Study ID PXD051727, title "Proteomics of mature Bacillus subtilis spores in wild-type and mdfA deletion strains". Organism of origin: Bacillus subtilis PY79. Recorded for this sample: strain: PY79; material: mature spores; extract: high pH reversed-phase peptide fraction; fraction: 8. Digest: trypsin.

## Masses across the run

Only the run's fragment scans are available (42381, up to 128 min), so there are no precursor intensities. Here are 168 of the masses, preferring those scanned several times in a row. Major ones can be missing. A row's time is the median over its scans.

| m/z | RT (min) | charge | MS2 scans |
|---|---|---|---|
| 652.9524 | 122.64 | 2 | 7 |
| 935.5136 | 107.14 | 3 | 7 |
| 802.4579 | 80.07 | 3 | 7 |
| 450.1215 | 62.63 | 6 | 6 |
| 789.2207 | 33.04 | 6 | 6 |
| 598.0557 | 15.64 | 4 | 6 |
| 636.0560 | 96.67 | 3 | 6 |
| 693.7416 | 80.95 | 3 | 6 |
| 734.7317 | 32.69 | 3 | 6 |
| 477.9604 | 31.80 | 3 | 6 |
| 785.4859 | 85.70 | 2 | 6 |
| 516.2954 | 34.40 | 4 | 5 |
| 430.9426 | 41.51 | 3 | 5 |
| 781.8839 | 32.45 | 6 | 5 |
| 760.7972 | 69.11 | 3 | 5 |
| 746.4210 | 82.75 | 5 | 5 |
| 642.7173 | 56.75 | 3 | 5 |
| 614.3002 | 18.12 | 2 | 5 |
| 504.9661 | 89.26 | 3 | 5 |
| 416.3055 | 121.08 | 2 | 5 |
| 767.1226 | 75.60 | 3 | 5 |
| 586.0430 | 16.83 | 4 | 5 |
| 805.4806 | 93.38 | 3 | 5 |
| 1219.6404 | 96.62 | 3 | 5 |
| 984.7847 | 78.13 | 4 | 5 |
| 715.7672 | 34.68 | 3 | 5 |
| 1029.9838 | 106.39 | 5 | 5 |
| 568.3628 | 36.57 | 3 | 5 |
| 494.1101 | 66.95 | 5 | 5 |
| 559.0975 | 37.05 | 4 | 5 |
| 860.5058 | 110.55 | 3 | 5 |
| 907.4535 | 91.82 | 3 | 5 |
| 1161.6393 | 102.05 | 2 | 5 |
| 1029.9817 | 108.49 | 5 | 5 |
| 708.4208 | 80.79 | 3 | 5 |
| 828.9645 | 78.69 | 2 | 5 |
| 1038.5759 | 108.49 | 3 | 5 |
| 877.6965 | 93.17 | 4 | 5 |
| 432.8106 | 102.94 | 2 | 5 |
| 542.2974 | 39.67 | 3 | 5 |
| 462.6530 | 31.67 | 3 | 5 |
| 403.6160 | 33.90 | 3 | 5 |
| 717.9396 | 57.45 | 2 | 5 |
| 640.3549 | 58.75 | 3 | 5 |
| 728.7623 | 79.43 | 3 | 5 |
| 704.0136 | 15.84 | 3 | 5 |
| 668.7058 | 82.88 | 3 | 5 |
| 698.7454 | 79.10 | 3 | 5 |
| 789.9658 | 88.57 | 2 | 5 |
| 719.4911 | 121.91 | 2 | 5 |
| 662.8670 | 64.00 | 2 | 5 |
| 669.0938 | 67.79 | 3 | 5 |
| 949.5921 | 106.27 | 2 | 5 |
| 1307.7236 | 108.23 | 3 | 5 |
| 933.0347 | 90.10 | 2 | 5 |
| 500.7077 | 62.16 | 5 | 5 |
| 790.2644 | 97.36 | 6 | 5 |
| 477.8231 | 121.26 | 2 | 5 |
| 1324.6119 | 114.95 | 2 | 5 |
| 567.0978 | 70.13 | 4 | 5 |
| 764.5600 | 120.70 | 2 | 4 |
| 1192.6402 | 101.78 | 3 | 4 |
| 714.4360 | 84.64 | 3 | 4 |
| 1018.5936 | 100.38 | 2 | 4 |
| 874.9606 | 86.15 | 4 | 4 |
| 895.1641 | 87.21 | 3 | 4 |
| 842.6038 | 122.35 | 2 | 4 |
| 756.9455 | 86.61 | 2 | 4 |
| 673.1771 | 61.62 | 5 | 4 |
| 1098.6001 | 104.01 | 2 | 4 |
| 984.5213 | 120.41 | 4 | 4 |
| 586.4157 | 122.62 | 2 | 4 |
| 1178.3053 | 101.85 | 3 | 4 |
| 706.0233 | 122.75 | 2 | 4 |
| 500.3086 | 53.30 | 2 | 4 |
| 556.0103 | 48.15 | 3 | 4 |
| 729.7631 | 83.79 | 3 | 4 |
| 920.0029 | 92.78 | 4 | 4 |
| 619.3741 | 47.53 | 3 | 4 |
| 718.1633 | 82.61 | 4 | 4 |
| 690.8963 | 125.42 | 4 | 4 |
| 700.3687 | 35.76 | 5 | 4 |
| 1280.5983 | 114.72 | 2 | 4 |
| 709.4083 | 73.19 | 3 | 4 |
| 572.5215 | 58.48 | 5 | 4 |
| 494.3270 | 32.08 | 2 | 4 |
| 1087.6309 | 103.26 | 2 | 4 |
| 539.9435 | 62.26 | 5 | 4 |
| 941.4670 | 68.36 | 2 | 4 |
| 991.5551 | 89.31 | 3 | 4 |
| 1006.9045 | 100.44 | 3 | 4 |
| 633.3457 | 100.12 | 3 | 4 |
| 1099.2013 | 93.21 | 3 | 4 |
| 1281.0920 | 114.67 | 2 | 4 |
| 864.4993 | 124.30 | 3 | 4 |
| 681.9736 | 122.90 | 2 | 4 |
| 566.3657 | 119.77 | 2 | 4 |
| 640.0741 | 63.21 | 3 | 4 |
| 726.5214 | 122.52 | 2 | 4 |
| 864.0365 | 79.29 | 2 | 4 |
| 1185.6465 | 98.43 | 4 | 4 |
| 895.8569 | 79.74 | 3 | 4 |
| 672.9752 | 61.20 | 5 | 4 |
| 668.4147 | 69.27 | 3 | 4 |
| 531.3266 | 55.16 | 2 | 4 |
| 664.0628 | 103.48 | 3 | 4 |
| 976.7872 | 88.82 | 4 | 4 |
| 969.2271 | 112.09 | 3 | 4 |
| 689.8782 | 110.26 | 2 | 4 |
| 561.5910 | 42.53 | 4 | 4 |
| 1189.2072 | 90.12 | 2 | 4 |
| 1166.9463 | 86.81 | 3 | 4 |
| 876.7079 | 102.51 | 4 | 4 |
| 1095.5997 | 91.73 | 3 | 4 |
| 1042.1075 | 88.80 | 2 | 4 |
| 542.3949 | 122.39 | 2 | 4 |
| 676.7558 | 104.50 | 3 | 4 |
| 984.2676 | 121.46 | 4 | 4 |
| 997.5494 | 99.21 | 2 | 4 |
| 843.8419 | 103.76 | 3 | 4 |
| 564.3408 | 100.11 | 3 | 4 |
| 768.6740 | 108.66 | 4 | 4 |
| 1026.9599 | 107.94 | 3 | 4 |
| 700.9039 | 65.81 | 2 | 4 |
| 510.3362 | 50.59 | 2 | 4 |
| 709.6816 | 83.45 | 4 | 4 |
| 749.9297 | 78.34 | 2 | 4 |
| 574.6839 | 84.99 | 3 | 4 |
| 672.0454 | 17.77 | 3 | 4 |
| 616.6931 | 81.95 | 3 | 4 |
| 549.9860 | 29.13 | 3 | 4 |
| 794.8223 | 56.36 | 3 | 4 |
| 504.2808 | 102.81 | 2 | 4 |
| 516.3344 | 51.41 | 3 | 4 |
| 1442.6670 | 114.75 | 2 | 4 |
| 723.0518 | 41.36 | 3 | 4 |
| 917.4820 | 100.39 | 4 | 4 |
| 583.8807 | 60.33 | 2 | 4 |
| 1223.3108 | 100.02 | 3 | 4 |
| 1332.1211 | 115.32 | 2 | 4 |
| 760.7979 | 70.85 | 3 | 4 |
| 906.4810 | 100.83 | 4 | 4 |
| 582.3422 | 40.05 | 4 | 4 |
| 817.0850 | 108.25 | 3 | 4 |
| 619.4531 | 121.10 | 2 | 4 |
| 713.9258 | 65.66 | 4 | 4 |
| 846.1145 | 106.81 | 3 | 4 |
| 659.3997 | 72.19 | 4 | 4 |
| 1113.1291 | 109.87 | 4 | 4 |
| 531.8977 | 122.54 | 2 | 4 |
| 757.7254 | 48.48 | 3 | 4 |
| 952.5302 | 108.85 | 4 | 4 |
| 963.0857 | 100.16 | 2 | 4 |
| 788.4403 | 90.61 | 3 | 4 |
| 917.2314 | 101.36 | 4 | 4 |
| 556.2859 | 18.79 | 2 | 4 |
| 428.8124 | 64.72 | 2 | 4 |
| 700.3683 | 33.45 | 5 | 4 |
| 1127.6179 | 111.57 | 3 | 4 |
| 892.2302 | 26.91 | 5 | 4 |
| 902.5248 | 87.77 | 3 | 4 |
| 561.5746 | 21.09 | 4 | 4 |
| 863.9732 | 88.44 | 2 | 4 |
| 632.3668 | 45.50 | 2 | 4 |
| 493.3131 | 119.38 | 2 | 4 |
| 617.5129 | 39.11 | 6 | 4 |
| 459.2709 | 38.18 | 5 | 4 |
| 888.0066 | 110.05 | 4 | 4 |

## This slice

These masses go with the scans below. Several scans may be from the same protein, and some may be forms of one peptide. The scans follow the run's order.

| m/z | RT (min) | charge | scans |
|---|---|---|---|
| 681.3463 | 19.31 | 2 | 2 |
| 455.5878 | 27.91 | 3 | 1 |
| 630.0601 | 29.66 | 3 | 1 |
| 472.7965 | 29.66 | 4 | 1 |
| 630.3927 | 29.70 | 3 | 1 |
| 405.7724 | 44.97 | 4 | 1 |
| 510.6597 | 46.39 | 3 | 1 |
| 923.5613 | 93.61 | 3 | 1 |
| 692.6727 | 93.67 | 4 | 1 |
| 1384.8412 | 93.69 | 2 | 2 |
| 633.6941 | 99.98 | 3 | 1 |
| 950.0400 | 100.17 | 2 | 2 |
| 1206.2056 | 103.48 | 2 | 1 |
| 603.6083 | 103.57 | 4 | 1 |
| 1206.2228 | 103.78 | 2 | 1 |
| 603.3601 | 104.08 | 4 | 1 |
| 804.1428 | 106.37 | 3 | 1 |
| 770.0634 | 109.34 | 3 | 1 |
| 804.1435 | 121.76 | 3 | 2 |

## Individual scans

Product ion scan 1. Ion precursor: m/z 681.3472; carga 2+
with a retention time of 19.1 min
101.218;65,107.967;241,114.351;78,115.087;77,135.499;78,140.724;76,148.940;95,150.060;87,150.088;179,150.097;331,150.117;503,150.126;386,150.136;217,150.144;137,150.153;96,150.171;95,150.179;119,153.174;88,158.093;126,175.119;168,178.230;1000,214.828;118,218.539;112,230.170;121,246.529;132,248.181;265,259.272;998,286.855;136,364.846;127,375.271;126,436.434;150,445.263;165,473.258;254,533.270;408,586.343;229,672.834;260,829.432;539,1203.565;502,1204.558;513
What each peak is:
mz,ion
158.093,y1-NH3+
175.119,y1+
230.170,whole tag
445.263,a2+
473.258,b2+
533.270,y5+
586.343,b3+
672.834,parent-NH3++
829.432,b5+
Leading candidate: [TMT6plex]-NEIQDESAAR (prob. 90%)
From: Small, acid-soluble spore protein Tlp (tlp, Q45060)

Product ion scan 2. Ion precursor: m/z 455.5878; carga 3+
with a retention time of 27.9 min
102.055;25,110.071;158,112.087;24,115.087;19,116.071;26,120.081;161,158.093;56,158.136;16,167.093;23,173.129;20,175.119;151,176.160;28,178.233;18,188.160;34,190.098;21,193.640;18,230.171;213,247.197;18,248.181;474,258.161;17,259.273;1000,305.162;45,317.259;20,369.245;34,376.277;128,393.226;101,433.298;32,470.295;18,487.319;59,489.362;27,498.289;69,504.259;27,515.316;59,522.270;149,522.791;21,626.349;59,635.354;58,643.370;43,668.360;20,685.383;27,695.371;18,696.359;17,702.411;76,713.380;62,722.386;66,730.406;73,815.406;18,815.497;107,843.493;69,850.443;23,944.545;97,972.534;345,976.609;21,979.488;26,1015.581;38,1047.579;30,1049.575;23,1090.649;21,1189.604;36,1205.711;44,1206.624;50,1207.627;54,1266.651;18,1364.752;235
What each peak is:
mz,ion
102.055,immonium E
112.087,immonium R-NH3
120.081,immonium F
158.093,y1-NH3+
175.119,y1+
193.640,b1++
230.171,whole tag
258.161,b2++
305.162,y2-NH3+
393.226,y3+
487.319,a2+
498.289,b2-NH3+
504.259,y4-H2O+
515.316,b2+
522.270,y4+
626.349,b3-NH3+
635.354,y5+
643.370,b3+
702.411,a4+
713.380,b4-NH3+
722.386,y6+
730.406,b4+
815.497,a5+
843.493,b5+
850.443,y7+
944.545,a6+
972.534,b6+
979.488,y8+
1364.752,parent+
Leading candidate: [TMT6plex]-REQSIEAFR (prob. 99%)
From: Small, acid-soluble spore protein Tlp (tlp, Q45060)

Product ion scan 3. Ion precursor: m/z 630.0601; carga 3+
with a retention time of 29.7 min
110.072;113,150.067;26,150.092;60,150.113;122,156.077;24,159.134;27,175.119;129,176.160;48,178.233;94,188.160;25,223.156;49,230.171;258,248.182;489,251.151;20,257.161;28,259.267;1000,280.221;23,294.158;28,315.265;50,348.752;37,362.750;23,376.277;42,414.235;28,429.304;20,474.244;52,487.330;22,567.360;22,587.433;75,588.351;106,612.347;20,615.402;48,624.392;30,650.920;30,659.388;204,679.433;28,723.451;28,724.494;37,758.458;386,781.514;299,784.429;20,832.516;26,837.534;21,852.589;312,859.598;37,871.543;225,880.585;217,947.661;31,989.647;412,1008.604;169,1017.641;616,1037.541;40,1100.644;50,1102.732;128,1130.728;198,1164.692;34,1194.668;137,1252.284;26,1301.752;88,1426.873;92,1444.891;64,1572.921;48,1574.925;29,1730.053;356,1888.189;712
What each peak is:
mz,ion
110.072,immonium H
175.119,y1+
230.171,whole tag
257.161,y2-NH3+
294.158,internal HGV
362.750,b2++
587.433,b1+
588.351,y6+
615.402,b7++
624.392,parent-NH3+++
650.920,b8++
659.388,y7+
679.433,b9++
724.494,b2+
758.458,y8+
781.514,b3+
852.589,a4+
871.543,y9+
880.585,b4+
989.647,a5+
1008.604,y10+
1017.641,b5+
1102.732,a6+
1130.728,b6+
1164.692,y12+
1301.752,y13+
1426.873,b10-H2O+
1444.891,b10+
1888.189,parent+
Leading candidate: [TMT6plex]-K[TMT6plex]HGVHIVAGSVAVR (prob. 99%)
From: 2-oxoglutaramate amidase (mtnU, O31664)

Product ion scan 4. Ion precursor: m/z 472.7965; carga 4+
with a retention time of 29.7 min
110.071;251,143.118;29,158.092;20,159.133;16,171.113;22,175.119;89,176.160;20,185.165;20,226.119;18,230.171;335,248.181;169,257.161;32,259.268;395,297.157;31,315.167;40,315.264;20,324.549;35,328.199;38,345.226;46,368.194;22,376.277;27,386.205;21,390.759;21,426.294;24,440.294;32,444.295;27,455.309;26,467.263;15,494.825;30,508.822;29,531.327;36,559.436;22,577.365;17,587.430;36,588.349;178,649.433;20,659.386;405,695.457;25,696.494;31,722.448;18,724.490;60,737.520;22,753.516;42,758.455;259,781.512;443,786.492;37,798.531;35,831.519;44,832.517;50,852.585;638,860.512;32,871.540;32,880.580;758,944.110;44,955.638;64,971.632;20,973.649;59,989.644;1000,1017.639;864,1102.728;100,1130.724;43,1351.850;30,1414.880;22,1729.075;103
Same neutral mass as scan 3, in a different charge state and at about the same time. Recurring here: scan 3's b4+, b5+, b6+, y1+, y6+, y7+, y8+ and y9+.
What each peak is:
mz,ion
110.071,immonium H
143.118,internal VA-CO
158.092,y1-NH3+
171.113,internal VA
175.119,y1+
230.171,whole tag
257.161,y2-NH3+
315.167,internal VAGS
328.199,y3-NH3+
345.226,y3+
444.295,y4+
531.327,y5+
559.436,a1+
587.430,b1+
588.349,y6+
659.386,y7+
696.494,a2+
724.490,b2+
753.516,a3+
758.455,y8+
781.512,b3+
852.585,a4+
871.540,y9+
880.580,b4+
989.644,a5+
1017.639,b5+
1102.728,a6+
1130.724,b6+
Leading candidate: [TMT6plex]-K[TMT6plex]HGVHIVAGSVAVR (prob. 99%)
From: 2-oxoglutaramate amidase (mtnU, O31664)

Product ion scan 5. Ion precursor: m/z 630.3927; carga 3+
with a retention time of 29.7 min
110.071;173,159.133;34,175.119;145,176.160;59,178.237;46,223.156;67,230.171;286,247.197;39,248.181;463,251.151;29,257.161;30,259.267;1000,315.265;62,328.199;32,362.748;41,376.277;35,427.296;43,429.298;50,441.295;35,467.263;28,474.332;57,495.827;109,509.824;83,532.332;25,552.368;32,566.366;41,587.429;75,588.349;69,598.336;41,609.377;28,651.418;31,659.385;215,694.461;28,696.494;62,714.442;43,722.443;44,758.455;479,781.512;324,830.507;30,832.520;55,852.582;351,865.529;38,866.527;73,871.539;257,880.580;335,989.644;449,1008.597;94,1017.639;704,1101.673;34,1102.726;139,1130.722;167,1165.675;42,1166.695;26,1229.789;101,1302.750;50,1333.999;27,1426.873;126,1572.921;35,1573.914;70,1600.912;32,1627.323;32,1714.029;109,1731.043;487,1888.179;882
What each peak is:
mz,ion
110.071,immonium H
175.119,y1+
230.171,whole tag
257.161,y2-NH3+
328.199,y3-NH3+
362.748,b2++
587.429,b1+
588.349,y6+
659.385,y7+
696.494,a2+
758.455,y8+
781.512,b3+
852.582,a4+
871.539,y9+
880.580,b4+
989.644,a5+
1008.597,y10+
1017.639,b5+
1102.726,a6+
1130.722,b6+
1229.789,b7+
1426.873,b10-H2O+
1888.179,parent+
Leading candidate: [TMT6plex]-K[TMT6plex]HGVHIVAGSVAVR as its M+1 isotope (prob. 99%)
From: 2-oxoglutaramate amidase (mtnU, O31664)

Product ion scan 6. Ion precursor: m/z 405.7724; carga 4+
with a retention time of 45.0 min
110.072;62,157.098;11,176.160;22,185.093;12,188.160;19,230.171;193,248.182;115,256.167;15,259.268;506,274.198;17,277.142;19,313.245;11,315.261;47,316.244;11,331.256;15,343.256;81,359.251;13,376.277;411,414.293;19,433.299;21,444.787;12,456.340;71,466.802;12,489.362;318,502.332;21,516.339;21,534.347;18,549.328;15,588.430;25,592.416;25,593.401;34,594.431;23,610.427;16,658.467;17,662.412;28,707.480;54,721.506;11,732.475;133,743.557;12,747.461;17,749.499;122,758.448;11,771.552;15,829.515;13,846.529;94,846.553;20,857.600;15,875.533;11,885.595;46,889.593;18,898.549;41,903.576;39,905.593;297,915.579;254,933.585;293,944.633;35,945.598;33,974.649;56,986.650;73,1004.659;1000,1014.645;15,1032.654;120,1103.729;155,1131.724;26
What each peak is:
mz,ion
110.072,immonium H
230.171,whole tag
315.261,a1+
343.256,b1+
359.251,y1-NH3+
376.277,y1+
456.340,b2+
489.362,y2+
588.430,y3+
593.401,b3+
721.506,a4+
732.475,b4-NH3+
749.499,b4+
846.553,b5+
905.593,a6+
915.579,b6-H2O+
933.585,b6+
1004.659,a7+
1014.645,b7-H2O+
1032.654,b7+
1103.729,a8+
1131.724,b8+
Leading candidate: [TMT6plex]-IIHRPSVVLK[TMT6plex] (prob. 99%)
From: Uncharacterized protein YmaD (ymaD, O31790)

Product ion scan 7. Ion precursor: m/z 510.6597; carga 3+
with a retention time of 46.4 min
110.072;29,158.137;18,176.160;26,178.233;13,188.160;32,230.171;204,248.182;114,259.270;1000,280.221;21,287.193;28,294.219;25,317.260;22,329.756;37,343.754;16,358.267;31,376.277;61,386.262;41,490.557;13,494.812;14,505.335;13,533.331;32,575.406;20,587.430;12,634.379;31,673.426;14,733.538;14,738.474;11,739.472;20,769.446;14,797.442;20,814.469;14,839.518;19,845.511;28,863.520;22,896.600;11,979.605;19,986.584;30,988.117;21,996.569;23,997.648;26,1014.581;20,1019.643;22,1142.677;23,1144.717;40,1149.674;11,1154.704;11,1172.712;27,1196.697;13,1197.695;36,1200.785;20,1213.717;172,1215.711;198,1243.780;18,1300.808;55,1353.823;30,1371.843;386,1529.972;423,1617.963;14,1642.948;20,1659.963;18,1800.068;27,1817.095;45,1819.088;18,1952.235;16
What each peak is:
mz,ion
230.171,whole tag
287.193,b1+
358.267,a2+
376.277,y1+
386.262,b2+
505.335,a3+
533.331,b3+
634.379,b4+
733.538,y2+
769.446,a5+
797.442,b5+
896.600,y3+
997.648,y4+
1144.717,y5+
1154.704,b6+
1243.780,y6+
1529.972,parent+
Leading candidate: [TMT6plex]-GVFTYK[TMT6plex]K[TMT6plex] (prob. 90%)
From: Uncharacterized protein YmaD (ymaD, O31790)

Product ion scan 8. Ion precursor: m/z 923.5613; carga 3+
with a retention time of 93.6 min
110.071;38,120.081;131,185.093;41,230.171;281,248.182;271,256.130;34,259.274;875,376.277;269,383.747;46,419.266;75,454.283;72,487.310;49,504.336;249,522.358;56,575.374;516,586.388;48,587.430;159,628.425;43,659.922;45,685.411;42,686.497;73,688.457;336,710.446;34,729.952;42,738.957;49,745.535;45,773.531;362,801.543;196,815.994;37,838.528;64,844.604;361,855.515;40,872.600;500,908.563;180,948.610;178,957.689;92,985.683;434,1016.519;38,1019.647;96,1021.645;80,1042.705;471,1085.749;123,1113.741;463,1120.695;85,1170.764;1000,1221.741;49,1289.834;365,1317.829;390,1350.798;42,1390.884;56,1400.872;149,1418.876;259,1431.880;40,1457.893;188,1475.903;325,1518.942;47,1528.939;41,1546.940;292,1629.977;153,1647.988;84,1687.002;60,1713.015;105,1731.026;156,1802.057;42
What each peak is:
mz,ion
120.081,immonium F
230.171,whole tag
376.277,y1+
487.310,y2-NH3+
504.336,y2+
575.374,y3+
587.430,b1+
686.497,b2+
688.457,y4+
745.535,a3+
773.531,b3+
801.543,y5+
844.604,a4+
872.600,b4+
948.610,y6+
957.689,a5+
985.683,b5+
1019.647,y7+
1042.705,b6+
1085.749,a7+
1113.741,b7+
1120.695,y8+
1170.764,b8+
1221.741,y9+
1289.834,a9+
1317.829,b9+
1390.884,a10+
1400.872,b10-H2O+
1418.876,b10+
1457.893,b11-H2O+
1475.903,b11+
1518.942,a12+
1528.939,b12-H2O+
1546.940,b12+
1629.977,b13-H2O+
1647.988,b13+
1731.026,b14-H2O+
1802.057,b15-H2O+
Leading candidate: [TMT6plex]-K[TMT6plex]VSVIGAGFTGATTAFLIAQK[TMT6plex] as its M+1 isotope (prob. 99%)
From: Malate dehydrogenase (mdh, P49814)

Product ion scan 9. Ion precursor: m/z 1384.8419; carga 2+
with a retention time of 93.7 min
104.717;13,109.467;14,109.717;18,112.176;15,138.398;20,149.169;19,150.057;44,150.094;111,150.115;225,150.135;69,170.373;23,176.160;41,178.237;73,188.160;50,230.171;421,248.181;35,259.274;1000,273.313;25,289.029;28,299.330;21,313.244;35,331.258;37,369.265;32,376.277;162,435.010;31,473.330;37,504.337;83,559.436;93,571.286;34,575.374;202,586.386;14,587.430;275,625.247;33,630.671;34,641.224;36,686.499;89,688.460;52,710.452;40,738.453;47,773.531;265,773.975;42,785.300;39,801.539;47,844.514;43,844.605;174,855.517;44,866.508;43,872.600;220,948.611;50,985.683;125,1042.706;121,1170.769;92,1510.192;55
What each peak is:
mz,ion
230.171,whole tag
376.277,y1+
504.337,y2+
559.436,a1+
575.374,y3+
587.430,b1+
686.499,b2+
688.460,y4+
738.453,b11++
773.531,b3+
773.975,b12++
801.539,y5+
844.605,a4+
866.508,b14-NH3++
872.600,b4+
948.611,y6+
985.683,b5+
1042.706,b6+
1170.769,b8+
Leading candidate: [TMT6plex]-K[TMT6plex]VSVIGAGFTGATTAFLIAQK[TMT6plex] as its M+1 isotope (prob. 99%)
From: Malate dehydrogenase (mdh, P49814)

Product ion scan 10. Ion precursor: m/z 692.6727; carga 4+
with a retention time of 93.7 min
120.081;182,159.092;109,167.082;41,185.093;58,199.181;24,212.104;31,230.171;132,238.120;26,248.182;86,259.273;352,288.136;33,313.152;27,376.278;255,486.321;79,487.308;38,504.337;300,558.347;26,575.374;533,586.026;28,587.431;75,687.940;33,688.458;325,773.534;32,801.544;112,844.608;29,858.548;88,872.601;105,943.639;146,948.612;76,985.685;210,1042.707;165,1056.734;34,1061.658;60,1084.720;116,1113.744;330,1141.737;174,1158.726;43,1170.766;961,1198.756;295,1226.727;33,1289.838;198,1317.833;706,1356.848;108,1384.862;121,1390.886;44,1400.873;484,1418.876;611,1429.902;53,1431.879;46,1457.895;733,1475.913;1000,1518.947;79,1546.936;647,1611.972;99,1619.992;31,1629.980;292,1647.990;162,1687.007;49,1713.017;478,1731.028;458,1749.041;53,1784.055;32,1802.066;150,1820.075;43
What each peak is:
mz,ion
120.081,immonium F
230.171,whole tag
376.278,y1+
487.308,y2-NH3+
504.337,y2+
558.347,y3-NH3+
575.374,y3+
587.431,b1+
688.458,y4+
773.534,b3+
801.544,y5+
844.608,a4+
872.601,b4+
948.612,y6+
985.685,b5+
1042.707,b6+
1113.744,b7+
1170.766,b8+
1289.838,a9+
1317.833,b9+
1390.886,a10+
1400.873,b10-H2O+
1418.876,b10+
1457.895,b11-H2O+
1475.913,b11+
1518.947,a12+
1546.936,b12+
1619.992,a13+
1629.980,b13-H2O+
1647.990,b13+
1731.028,b14-H2O+
1749.041,b14+
1802.066,b15-H2O+
1820.075,b15+
Leading candidate: [TMT6plex]-K[TMT6plex]VSVIGAGFTGATTAFLIAQK[TMT6plex] (prob. 99%)
From: Malate dehydrogenase (mdh, P49814)

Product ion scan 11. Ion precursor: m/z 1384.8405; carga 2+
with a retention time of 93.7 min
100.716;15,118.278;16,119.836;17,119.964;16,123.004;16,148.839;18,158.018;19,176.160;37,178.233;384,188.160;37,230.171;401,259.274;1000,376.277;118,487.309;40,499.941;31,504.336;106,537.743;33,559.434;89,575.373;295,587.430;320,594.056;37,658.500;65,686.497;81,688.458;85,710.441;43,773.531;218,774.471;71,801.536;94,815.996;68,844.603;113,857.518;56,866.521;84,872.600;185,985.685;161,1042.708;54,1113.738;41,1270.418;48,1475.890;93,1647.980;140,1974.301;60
What each peak is:
mz,ion
230.171,whole tag
376.277,y1+
487.309,y2-NH3+
504.336,y2+
559.434,a1+
575.373,y3+
587.430,b1+
658.500,a2+
686.497,b2+
688.458,y4+
773.531,b3+
801.536,y5+
844.603,a4+
872.600,b4+
985.685,b5+
1042.708,b6+
1113.738,b7+
1647.980,b13+
Leading candidate: [TMT6plex]-K[TMT6plex]VSVIGAGFTGATTAFLIAQK[TMT6plex] as its M+1 isotope (prob. 99%)
From: Malate dehydrogenase (mdh, P49814)

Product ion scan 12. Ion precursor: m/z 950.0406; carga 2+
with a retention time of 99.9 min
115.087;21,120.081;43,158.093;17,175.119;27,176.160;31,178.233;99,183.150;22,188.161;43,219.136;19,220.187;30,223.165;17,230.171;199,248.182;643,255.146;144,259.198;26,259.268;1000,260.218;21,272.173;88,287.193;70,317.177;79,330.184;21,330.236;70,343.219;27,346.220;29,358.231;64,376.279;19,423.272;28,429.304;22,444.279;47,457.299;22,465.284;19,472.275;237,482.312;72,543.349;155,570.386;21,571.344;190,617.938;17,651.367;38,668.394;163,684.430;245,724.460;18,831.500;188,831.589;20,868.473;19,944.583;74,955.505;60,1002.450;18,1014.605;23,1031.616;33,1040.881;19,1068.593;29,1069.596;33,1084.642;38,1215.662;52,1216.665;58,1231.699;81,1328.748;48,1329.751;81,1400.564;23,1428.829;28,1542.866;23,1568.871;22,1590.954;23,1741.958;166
What each peak is:
mz,ion
120.081,immonium F
158.093,y1-NH3+
175.119,y1+
230.171,whole tag
255.146,y2-NH3+
259.198,a1+
272.173,y2+
287.193,b1+
330.236,a2+
358.231,b2+
444.279,a3+
465.284,y4-NH3+
472.275,b3+
482.312,y4+
543.349,a4+
571.344,b4+
651.367,y5-NH3+
668.394,y5+
684.430,b5+
831.500,b6+
868.473,y7+
944.583,b7+
955.505,y8+
1031.616,b8+
1068.593,y9+
1069.596,y9+ M+1
1084.642,b9-H2O+
1215.662,y10+
1216.665,y10+ M+1
1231.699,b10+
1328.748,y11+
Leading candidate: [TMT6plex]-GANVLFISAEWPLPR (prob. 99%)
From: 2-oxoglutaramate amidase (mtnU, O31664)

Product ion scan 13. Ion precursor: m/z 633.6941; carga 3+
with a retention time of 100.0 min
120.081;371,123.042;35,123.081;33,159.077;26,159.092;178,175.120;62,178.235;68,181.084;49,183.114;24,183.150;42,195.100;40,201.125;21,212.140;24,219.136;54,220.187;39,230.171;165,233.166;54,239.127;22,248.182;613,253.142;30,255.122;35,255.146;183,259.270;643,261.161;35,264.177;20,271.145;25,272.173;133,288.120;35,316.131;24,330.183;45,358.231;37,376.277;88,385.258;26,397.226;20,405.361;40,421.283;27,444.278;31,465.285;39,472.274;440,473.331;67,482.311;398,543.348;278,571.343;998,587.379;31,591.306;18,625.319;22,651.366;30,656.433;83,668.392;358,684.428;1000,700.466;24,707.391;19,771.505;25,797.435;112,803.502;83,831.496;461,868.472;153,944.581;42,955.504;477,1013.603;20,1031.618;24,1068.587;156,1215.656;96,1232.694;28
The same neutral mass as scan 12, in a different charge state and at about the same time. Shared peaks include that scan's y1+, y2+, y4+, y5+, y7+, y8+, y9+ and y10+.
What each peak is:
mz,ion
120.081,immonium F
159.077,internal SA
159.092,immonium W
175.120,y1+
183.114,internal IS-H2O
201.125,internal IS
230.171,whole tag
233.166,internal LF-CO
255.146,y2-NH3+
261.161,internal LF
272.173,y2+
288.120,internal SAE
316.131,internal EW
358.231,b2+
385.258,y3+
397.226,internal WPL
444.278,a3+
465.285,y4-NH3+
472.274,b3+
482.311,y4+
543.348,a4+
571.343,b4+
651.366,y5-NH3+
656.433,a5+
668.392,y5+
684.428,b5+
797.435,y6+
803.502,a6+
831.496,b6+
868.472,y7+
944.581,b7+
955.504,y8+
1013.603,b8-H2O+
1031.618,b8+
1068.587,y9+
1215.656,y10+
Leading candidate: [TMT6plex]-GANVLFISAEWPLPR (prob. 99%)
From: 2-oxoglutaramate amidase (mtnU, O31664)

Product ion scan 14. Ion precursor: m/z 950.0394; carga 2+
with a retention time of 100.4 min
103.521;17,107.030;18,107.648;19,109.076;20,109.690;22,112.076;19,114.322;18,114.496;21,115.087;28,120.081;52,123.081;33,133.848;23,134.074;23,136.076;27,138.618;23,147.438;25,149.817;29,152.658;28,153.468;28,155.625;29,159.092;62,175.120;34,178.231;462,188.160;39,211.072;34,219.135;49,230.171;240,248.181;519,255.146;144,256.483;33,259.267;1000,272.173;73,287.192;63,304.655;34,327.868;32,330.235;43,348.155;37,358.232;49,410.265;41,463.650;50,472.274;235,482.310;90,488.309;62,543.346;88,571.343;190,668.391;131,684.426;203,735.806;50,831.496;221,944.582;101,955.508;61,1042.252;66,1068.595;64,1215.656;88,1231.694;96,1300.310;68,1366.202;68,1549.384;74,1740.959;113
The same precursor as scan 12. The peaks in common include scan 12's b10+, y1+, y2+, y4+, y5+, y8+, y9+ and y10+.
What each peak is:
mz,ion
120.081,immonium F
159.092,immonium W
175.120,y1+
230.171,whole tag
255.146,y2-NH3+
272.173,y2+
287.192,b1+
330.235,a2+
358.232,b2+
472.274,b3+
482.310,y4+
543.346,a4+
571.343,b4+
668.391,y5+
684.426,b5+
831.496,b6+
944.582,b7+
955.508,y8+
1068.595,y9+
1215.656,y10+
1231.694,b10+
Leading candidate: [TMT6plex]-GANVLFISAEWPLPR (prob. 99%)
From: 2-oxoglutaramate amidase (mtnU, O31664)

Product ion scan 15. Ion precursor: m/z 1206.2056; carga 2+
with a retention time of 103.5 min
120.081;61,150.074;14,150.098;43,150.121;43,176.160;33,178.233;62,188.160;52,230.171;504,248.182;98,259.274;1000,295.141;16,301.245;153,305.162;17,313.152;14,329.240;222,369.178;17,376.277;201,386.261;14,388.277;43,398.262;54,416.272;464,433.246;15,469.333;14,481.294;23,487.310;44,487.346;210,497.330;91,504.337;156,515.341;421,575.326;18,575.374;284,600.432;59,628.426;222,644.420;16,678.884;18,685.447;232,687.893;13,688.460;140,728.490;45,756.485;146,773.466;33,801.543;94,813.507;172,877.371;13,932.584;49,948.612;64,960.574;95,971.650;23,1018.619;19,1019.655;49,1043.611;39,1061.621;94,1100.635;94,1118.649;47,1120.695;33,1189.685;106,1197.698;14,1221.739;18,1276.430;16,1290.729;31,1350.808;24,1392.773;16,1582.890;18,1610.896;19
What each peak is:
mz,ion
120.081,immonium F
230.171,whole tag
301.245,a1+
329.240,b1+
376.277,y1+
388.277,a2+
398.262,b2-H2O+
416.272,b2+
433.246,internal TAFL
487.310,y2-NH3+
487.346,a3+
497.330,b3-H2O+
504.337,y2+
515.341,b3+
575.374,y3+
600.432,a4+
628.426,b4+
685.447,b5+
688.460,y4+
728.490,a6+
756.485,b6+
801.543,y5+
813.507,b7+
932.584,a8+
948.612,y6+
960.574,b8+
1019.655,y7+
1043.611,b9-H2O+
1061.621,b9+
1100.635,b10-H2O+
1118.649,b10+
1120.695,y8+
1189.685,b11+
1221.739,y9+
1290.729,b12+
Leading candidate: [TMT6plex]-VSVIGAGFTGATTAFLIAQK[TMT6plex] as its M+1 isotope (prob. 99%)
From: Malate dehydrogenase (mdh, P49814)

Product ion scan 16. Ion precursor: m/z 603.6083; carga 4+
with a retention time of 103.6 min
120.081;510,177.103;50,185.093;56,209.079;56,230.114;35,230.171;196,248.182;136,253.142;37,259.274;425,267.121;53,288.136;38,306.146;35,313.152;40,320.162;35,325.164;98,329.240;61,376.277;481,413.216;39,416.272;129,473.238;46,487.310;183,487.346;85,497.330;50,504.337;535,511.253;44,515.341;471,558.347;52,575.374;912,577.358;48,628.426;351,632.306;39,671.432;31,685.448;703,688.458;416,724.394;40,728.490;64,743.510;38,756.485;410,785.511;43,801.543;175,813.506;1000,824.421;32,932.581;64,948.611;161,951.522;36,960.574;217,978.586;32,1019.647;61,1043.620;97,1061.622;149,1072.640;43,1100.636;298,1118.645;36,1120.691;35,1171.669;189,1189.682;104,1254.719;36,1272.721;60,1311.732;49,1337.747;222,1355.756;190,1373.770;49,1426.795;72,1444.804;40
What each peak is:
mz,ion
120.081,immonium F
230.114,internal TGA
230.171,whole tag
288.136,internal GFT-H2O
306.146,internal GFT
320.162,internal TAF
329.240,b1+
376.277,y1+
416.272,b2+
487.310,y2-NH3+
487.346,a3+
497.330,b3-H2O+
504.337,y2+
515.341,b3+
558.347,y3-NH3+
575.374,y3+
628.426,b4+
671.432,y4-NH3+
685.448,b5+
688.458,y4+
728.490,a6+
756.485,b6+
785.511,a7+
801.543,y5+
813.506,b7+
932.581,a8+
948.611,y6+
960.574,b8+
1019.647,y7+
1043.620,b9-H2O+
1061.622,b9+
1100.636,b10-H2O+
1118.645,b10+
1120.691,y8+
1171.669,b11-H2O+
1189.682,b11+
1272.721,b12-H2O+
1373.770,b13-H2O+
1444.804,b14-H2O+
Leading candidate: [TMT6plex]-VSVIGAGFTGATTAFLIAQK[TMT6plex] as its M+1 isotope (prob. 99%)
From: Malate dehydrogenase (mdh, P49814)

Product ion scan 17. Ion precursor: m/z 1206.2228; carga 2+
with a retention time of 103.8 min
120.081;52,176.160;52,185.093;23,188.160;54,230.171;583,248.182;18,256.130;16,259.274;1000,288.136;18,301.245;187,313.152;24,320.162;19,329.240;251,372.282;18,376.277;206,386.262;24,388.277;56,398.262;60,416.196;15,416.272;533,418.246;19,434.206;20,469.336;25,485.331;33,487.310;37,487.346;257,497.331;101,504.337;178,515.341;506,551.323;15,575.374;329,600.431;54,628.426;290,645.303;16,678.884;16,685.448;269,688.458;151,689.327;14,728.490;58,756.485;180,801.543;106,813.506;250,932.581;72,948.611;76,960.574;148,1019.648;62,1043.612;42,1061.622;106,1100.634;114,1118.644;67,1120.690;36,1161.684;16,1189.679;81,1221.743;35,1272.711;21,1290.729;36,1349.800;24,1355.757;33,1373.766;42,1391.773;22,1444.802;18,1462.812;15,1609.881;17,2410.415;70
What each peak is:
mz,ion
120.081,immonium F
230.171,whole tag
301.245,a1+
320.162,internal TAF
329.240,b1+
376.277,y1+
388.277,a2+
398.262,b2-H2O+
416.272,b2+
487.310,y2-NH3+
487.346,a3+
497.331,b3-H2O+
504.337,y2+
515.341,b3+
575.374,y3+
600.431,a4+
628.426,b4+
685.448,b5+
688.458,y4+
728.490,a6+
756.485,b6+
801.543,y5+
813.506,b7+
932.581,a8+
948.611,y6+
960.574,b8+
1019.648,y7+
1043.612,b9-H2O+
1061.622,b9+
1100.634,b10-H2O+
1118.644,b10+
1120.690,y8+
1161.684,a11+
1189.679,b11+
1221.743,y9+
1272.711,b12-H2O+
1290.729,b12+
1349.800,y11+
1373.766,b13-H2O+
1391.773,b13+
1444.802,b14-H2O+
1462.812,b14+
1609.881,b15+
2410.415,parent+
Leading candidate: [TMT6plex]-VSVIGAGFTGATTAFLIAQK[TMT6plex] as its M+1 isotope (prob. 90%)
From: Malate dehydrogenase (mdh, P49814)

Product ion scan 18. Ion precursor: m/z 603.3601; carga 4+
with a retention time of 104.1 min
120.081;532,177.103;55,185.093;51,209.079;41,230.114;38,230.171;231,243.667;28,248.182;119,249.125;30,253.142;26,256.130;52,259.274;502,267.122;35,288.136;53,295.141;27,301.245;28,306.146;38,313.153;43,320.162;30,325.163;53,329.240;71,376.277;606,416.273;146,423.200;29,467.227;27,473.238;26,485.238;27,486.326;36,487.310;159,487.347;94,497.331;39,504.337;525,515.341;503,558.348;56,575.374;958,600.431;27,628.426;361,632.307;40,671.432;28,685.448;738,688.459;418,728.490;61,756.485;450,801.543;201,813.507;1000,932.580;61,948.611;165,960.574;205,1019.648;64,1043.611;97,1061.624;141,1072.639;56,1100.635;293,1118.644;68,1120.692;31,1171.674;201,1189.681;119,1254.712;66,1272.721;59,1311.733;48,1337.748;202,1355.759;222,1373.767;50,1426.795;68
Relative to scan 10, the neutral mass is about 357.25 Da lighter. Shared peaks include that scan's y1+, y2+, y3+, y4+, y5+ and y6+. Shifted by that mass: scan 10's b3+ to 416.273 (b2+ here), b4+ to 515.341 (b3+ here), b5+ to 628.426 (b4+ here), b6+ to 685.448 (b5+ here), b7+ to 756.485 (b6+ here).
What each peak is:
mz,ion
120.081,immonium F
230.114,internal TGA
230.171,whole tag
249.125,internal FT
288.136,internal GFT-H2O
301.245,a1+
306.146,internal GFT
320.162,internal TAF
329.240,b1+
376.277,y1+
416.273,b2+
486.326,y2-H2O+
487.310,y2-NH3+
487.347,a3+
497.331,b3-H2O+
504.337,y2+
515.341,b3+
558.348,y3-NH3+
575.374,y3+
600.431,a4+
628.426,b4+
671.432,y4-NH3+
685.448,b5+
688.459,y4+
728.490,a6+
756.485,b6+
801.543,y5+
813.507,b7+
932.580,a8+
948.611,y6+
960.574,b8+
1019.648,y7+
1043.611,b9-H2O+
1061.624,b9+
1100.635,b10-H2O+
1118.644,b10+
1120.692,y8+
1171.674,b11-H2O+
1189.681,b11+
1272.721,b12-H2O+
1373.767,b13-H2O+
Leading candidate: [TMT6plex]-VSVIGAGFTGATTAFLIAQK[TMT6plex] (prob. 99%)
From: Malate dehydrogenase (mdh, P49814)

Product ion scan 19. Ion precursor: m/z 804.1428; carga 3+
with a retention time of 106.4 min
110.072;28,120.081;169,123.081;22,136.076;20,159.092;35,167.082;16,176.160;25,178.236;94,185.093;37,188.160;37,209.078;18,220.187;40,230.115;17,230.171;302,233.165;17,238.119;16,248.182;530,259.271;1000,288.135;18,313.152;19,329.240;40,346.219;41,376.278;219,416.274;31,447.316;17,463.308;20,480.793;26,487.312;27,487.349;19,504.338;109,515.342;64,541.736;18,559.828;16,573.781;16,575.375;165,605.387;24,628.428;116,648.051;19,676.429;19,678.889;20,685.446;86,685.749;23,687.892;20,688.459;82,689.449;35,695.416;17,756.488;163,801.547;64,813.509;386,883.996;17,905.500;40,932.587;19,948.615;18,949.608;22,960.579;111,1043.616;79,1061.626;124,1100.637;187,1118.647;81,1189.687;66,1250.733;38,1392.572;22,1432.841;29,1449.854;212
The same neutral mass as scan 18, at another charge, but 2 min later. The peaks in common include scan 18's b10+, b11+, y1+, y2+, y3+, y4+, y5+ and y6+.
What each peak is:
mz,ion
120.081,immonium F
230.115,internal TGA
230.171,whole tag
329.240,b1+
376.278,y1+
416.274,b2+
487.312,y2-NH3+
487.349,a3+
504.338,y2+
515.342,b3+
575.375,y3+
628.428,b4+
685.446,b5+
688.459,y4+
756.488,b6+
801.547,y5+
813.509,b7+
932.587,a8+
948.615,y6+
960.579,b8+
1043.616,b9-H2O+
1061.626,b9+
1100.637,b10-H2O+
1118.647,b10+
1189.687,b11+
1432.841,y12-H2O+
Leading candidate: [TMT6plex]-VSVIGAGFTGATTAFLIAQK[TMT6plex] (prob. 99%)
From: Malate dehydrogenase (mdh, P49814)

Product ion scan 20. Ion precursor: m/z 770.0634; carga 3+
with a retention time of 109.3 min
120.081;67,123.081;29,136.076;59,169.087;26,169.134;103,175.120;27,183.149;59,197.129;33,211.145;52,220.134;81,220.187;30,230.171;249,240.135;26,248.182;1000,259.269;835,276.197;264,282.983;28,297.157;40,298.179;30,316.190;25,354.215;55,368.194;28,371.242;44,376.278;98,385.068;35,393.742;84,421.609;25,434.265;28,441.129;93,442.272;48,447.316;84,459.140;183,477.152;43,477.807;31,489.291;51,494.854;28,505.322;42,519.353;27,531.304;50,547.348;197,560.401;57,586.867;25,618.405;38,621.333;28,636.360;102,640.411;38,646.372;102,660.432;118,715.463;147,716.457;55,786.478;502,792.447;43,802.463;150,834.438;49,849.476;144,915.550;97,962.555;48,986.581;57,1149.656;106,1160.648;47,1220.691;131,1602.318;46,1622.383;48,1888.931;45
What each peak is: nothing assigned
Leading candidate: not identified

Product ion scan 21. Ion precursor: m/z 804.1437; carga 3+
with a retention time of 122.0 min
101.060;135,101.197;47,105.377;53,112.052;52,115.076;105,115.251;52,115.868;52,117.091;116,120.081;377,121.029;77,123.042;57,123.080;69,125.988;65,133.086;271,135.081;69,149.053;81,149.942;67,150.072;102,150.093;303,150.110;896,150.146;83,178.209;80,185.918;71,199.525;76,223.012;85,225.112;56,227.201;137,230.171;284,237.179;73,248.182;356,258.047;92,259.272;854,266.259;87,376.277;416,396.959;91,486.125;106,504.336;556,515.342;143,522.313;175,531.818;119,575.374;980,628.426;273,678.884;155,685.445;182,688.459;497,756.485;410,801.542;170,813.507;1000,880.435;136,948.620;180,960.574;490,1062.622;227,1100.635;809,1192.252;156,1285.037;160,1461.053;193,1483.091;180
The same neutral mass as scan 18, in a different charge state, but 18 min later. The peaks in common include that scan's b7+, b8+, y1+, y2+, y3+, y4+, y5+ and y6+.
What each peak is:
mz,ion
120.081,immonium F
230.171,whole tag
376.277,y1+
504.336,y2+
515.342,b3+
575.374,y3+
628.426,b4+
685.445,b5+
688.459,y4+
756.485,b6+
801.542,y5+
813.507,b7+
948.620,y6+
960.574,b8+
1100.635,b10-H2O+
Leading candidate: [TMT6plex]-VSVIGAGFTGATTAFLIAQK[TMT6plex] (prob. 99%)
From: Malate dehydrogenase (mdh, P49814)

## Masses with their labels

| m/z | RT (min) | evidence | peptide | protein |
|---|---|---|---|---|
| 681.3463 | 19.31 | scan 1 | [TMT6plex]-NEIQDESAAR | tlp |
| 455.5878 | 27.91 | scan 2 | [TMT6plex]-REQSIEAFR | tlp |
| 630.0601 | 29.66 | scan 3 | [TMT6plex]-K[TMT6plex]HGVHIVAGSVAVR | mtnU |
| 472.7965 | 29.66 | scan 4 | [TMT6plex]-K[TMT6plex]HGVHIVAGSVAVR | mtnU |
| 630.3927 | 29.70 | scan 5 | [TMT6plex]-K[TMT6plex]HGVHIVAGSVAVR as its M+1 isotope | mtnU |
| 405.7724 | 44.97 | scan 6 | [TMT6plex]-IIHRPSVVLK[TMT6plex] | ymaD |
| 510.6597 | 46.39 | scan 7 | [TMT6plex]-GVFTYK[TMT6plex]K[TMT6plex] | ymaD |
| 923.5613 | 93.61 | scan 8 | [TMT6plex]-K[TMT6plex]VSVIGAGFTGATTAFLIAQK[TMT6plex] as its M+1 isotope | mdh |
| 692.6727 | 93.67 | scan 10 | [TMT6plex]-K[TMT6plex]VSVIGAGFTGATTAFLIAQK[TMT6plex] | mdh |
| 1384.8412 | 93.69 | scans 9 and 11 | [TMT6plex]-K[TMT6plex]VSVIGAGFTGATTAFLIAQK[TMT6plex] as its M+1 isotope | mdh |
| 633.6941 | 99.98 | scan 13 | [TMT6plex]-GANVLFISAEWPLPR | mtnU |
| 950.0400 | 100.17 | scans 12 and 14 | [TMT6plex]-GANVLFISAEWPLPR | mtnU |
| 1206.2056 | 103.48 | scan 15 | [TMT6plex]-VSVIGAGFTGATTAFLIAQK[TMT6plex] as its M+1 isotope | mdh |
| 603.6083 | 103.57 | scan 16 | [TMT6plex]-VSVIGAGFTGATTAFLIAQK[TMT6plex] as its M+1 isotope | mdh |
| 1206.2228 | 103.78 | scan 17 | [TMT6plex]-VSVIGAGFTGATTAFLIAQK[TMT6plex] as its M+1 isotope | mdh |
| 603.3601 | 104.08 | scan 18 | [TMT6plex]-VSVIGAGFTGATTAFLIAQK[TMT6plex] | mdh |
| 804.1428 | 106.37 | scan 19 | [TMT6plex]-VSVIGAGFTGATTAFLIAQK[TMT6plex] | mdh |
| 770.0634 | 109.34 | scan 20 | unknown | - |
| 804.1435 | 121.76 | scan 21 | [TMT6plex]-VSVIGAGFTGATTAFLIAQK[TMT6plex] | mdh |

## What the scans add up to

- Scans 1 and 2: 2 peptides of Small, acid-soluble spore protein Tlp (tlp, Q45060). These scans cover residues 59-77 of its 83 residues.
- Scans 3, 4, 5, 12, 13 and 14: 2 peptides of 2-oxoglutaramate amidase (mtnU, O31664). These scans cover residues 74-87 and 161-175 of its 259 residues.
- Scans 6 and 7: 2 peptides of Uncharacterized protein YmaD (ymaD, O31790). These scans cover residues 89-105 of its 150 residues.
- Scans 8, 9, 10, 11, 15, 16, 17, 18, 19 and 21: 2 peptides of Malate dehydrogenase (mdh, P49814). These scans cover residues 7-27 of its 312 residues.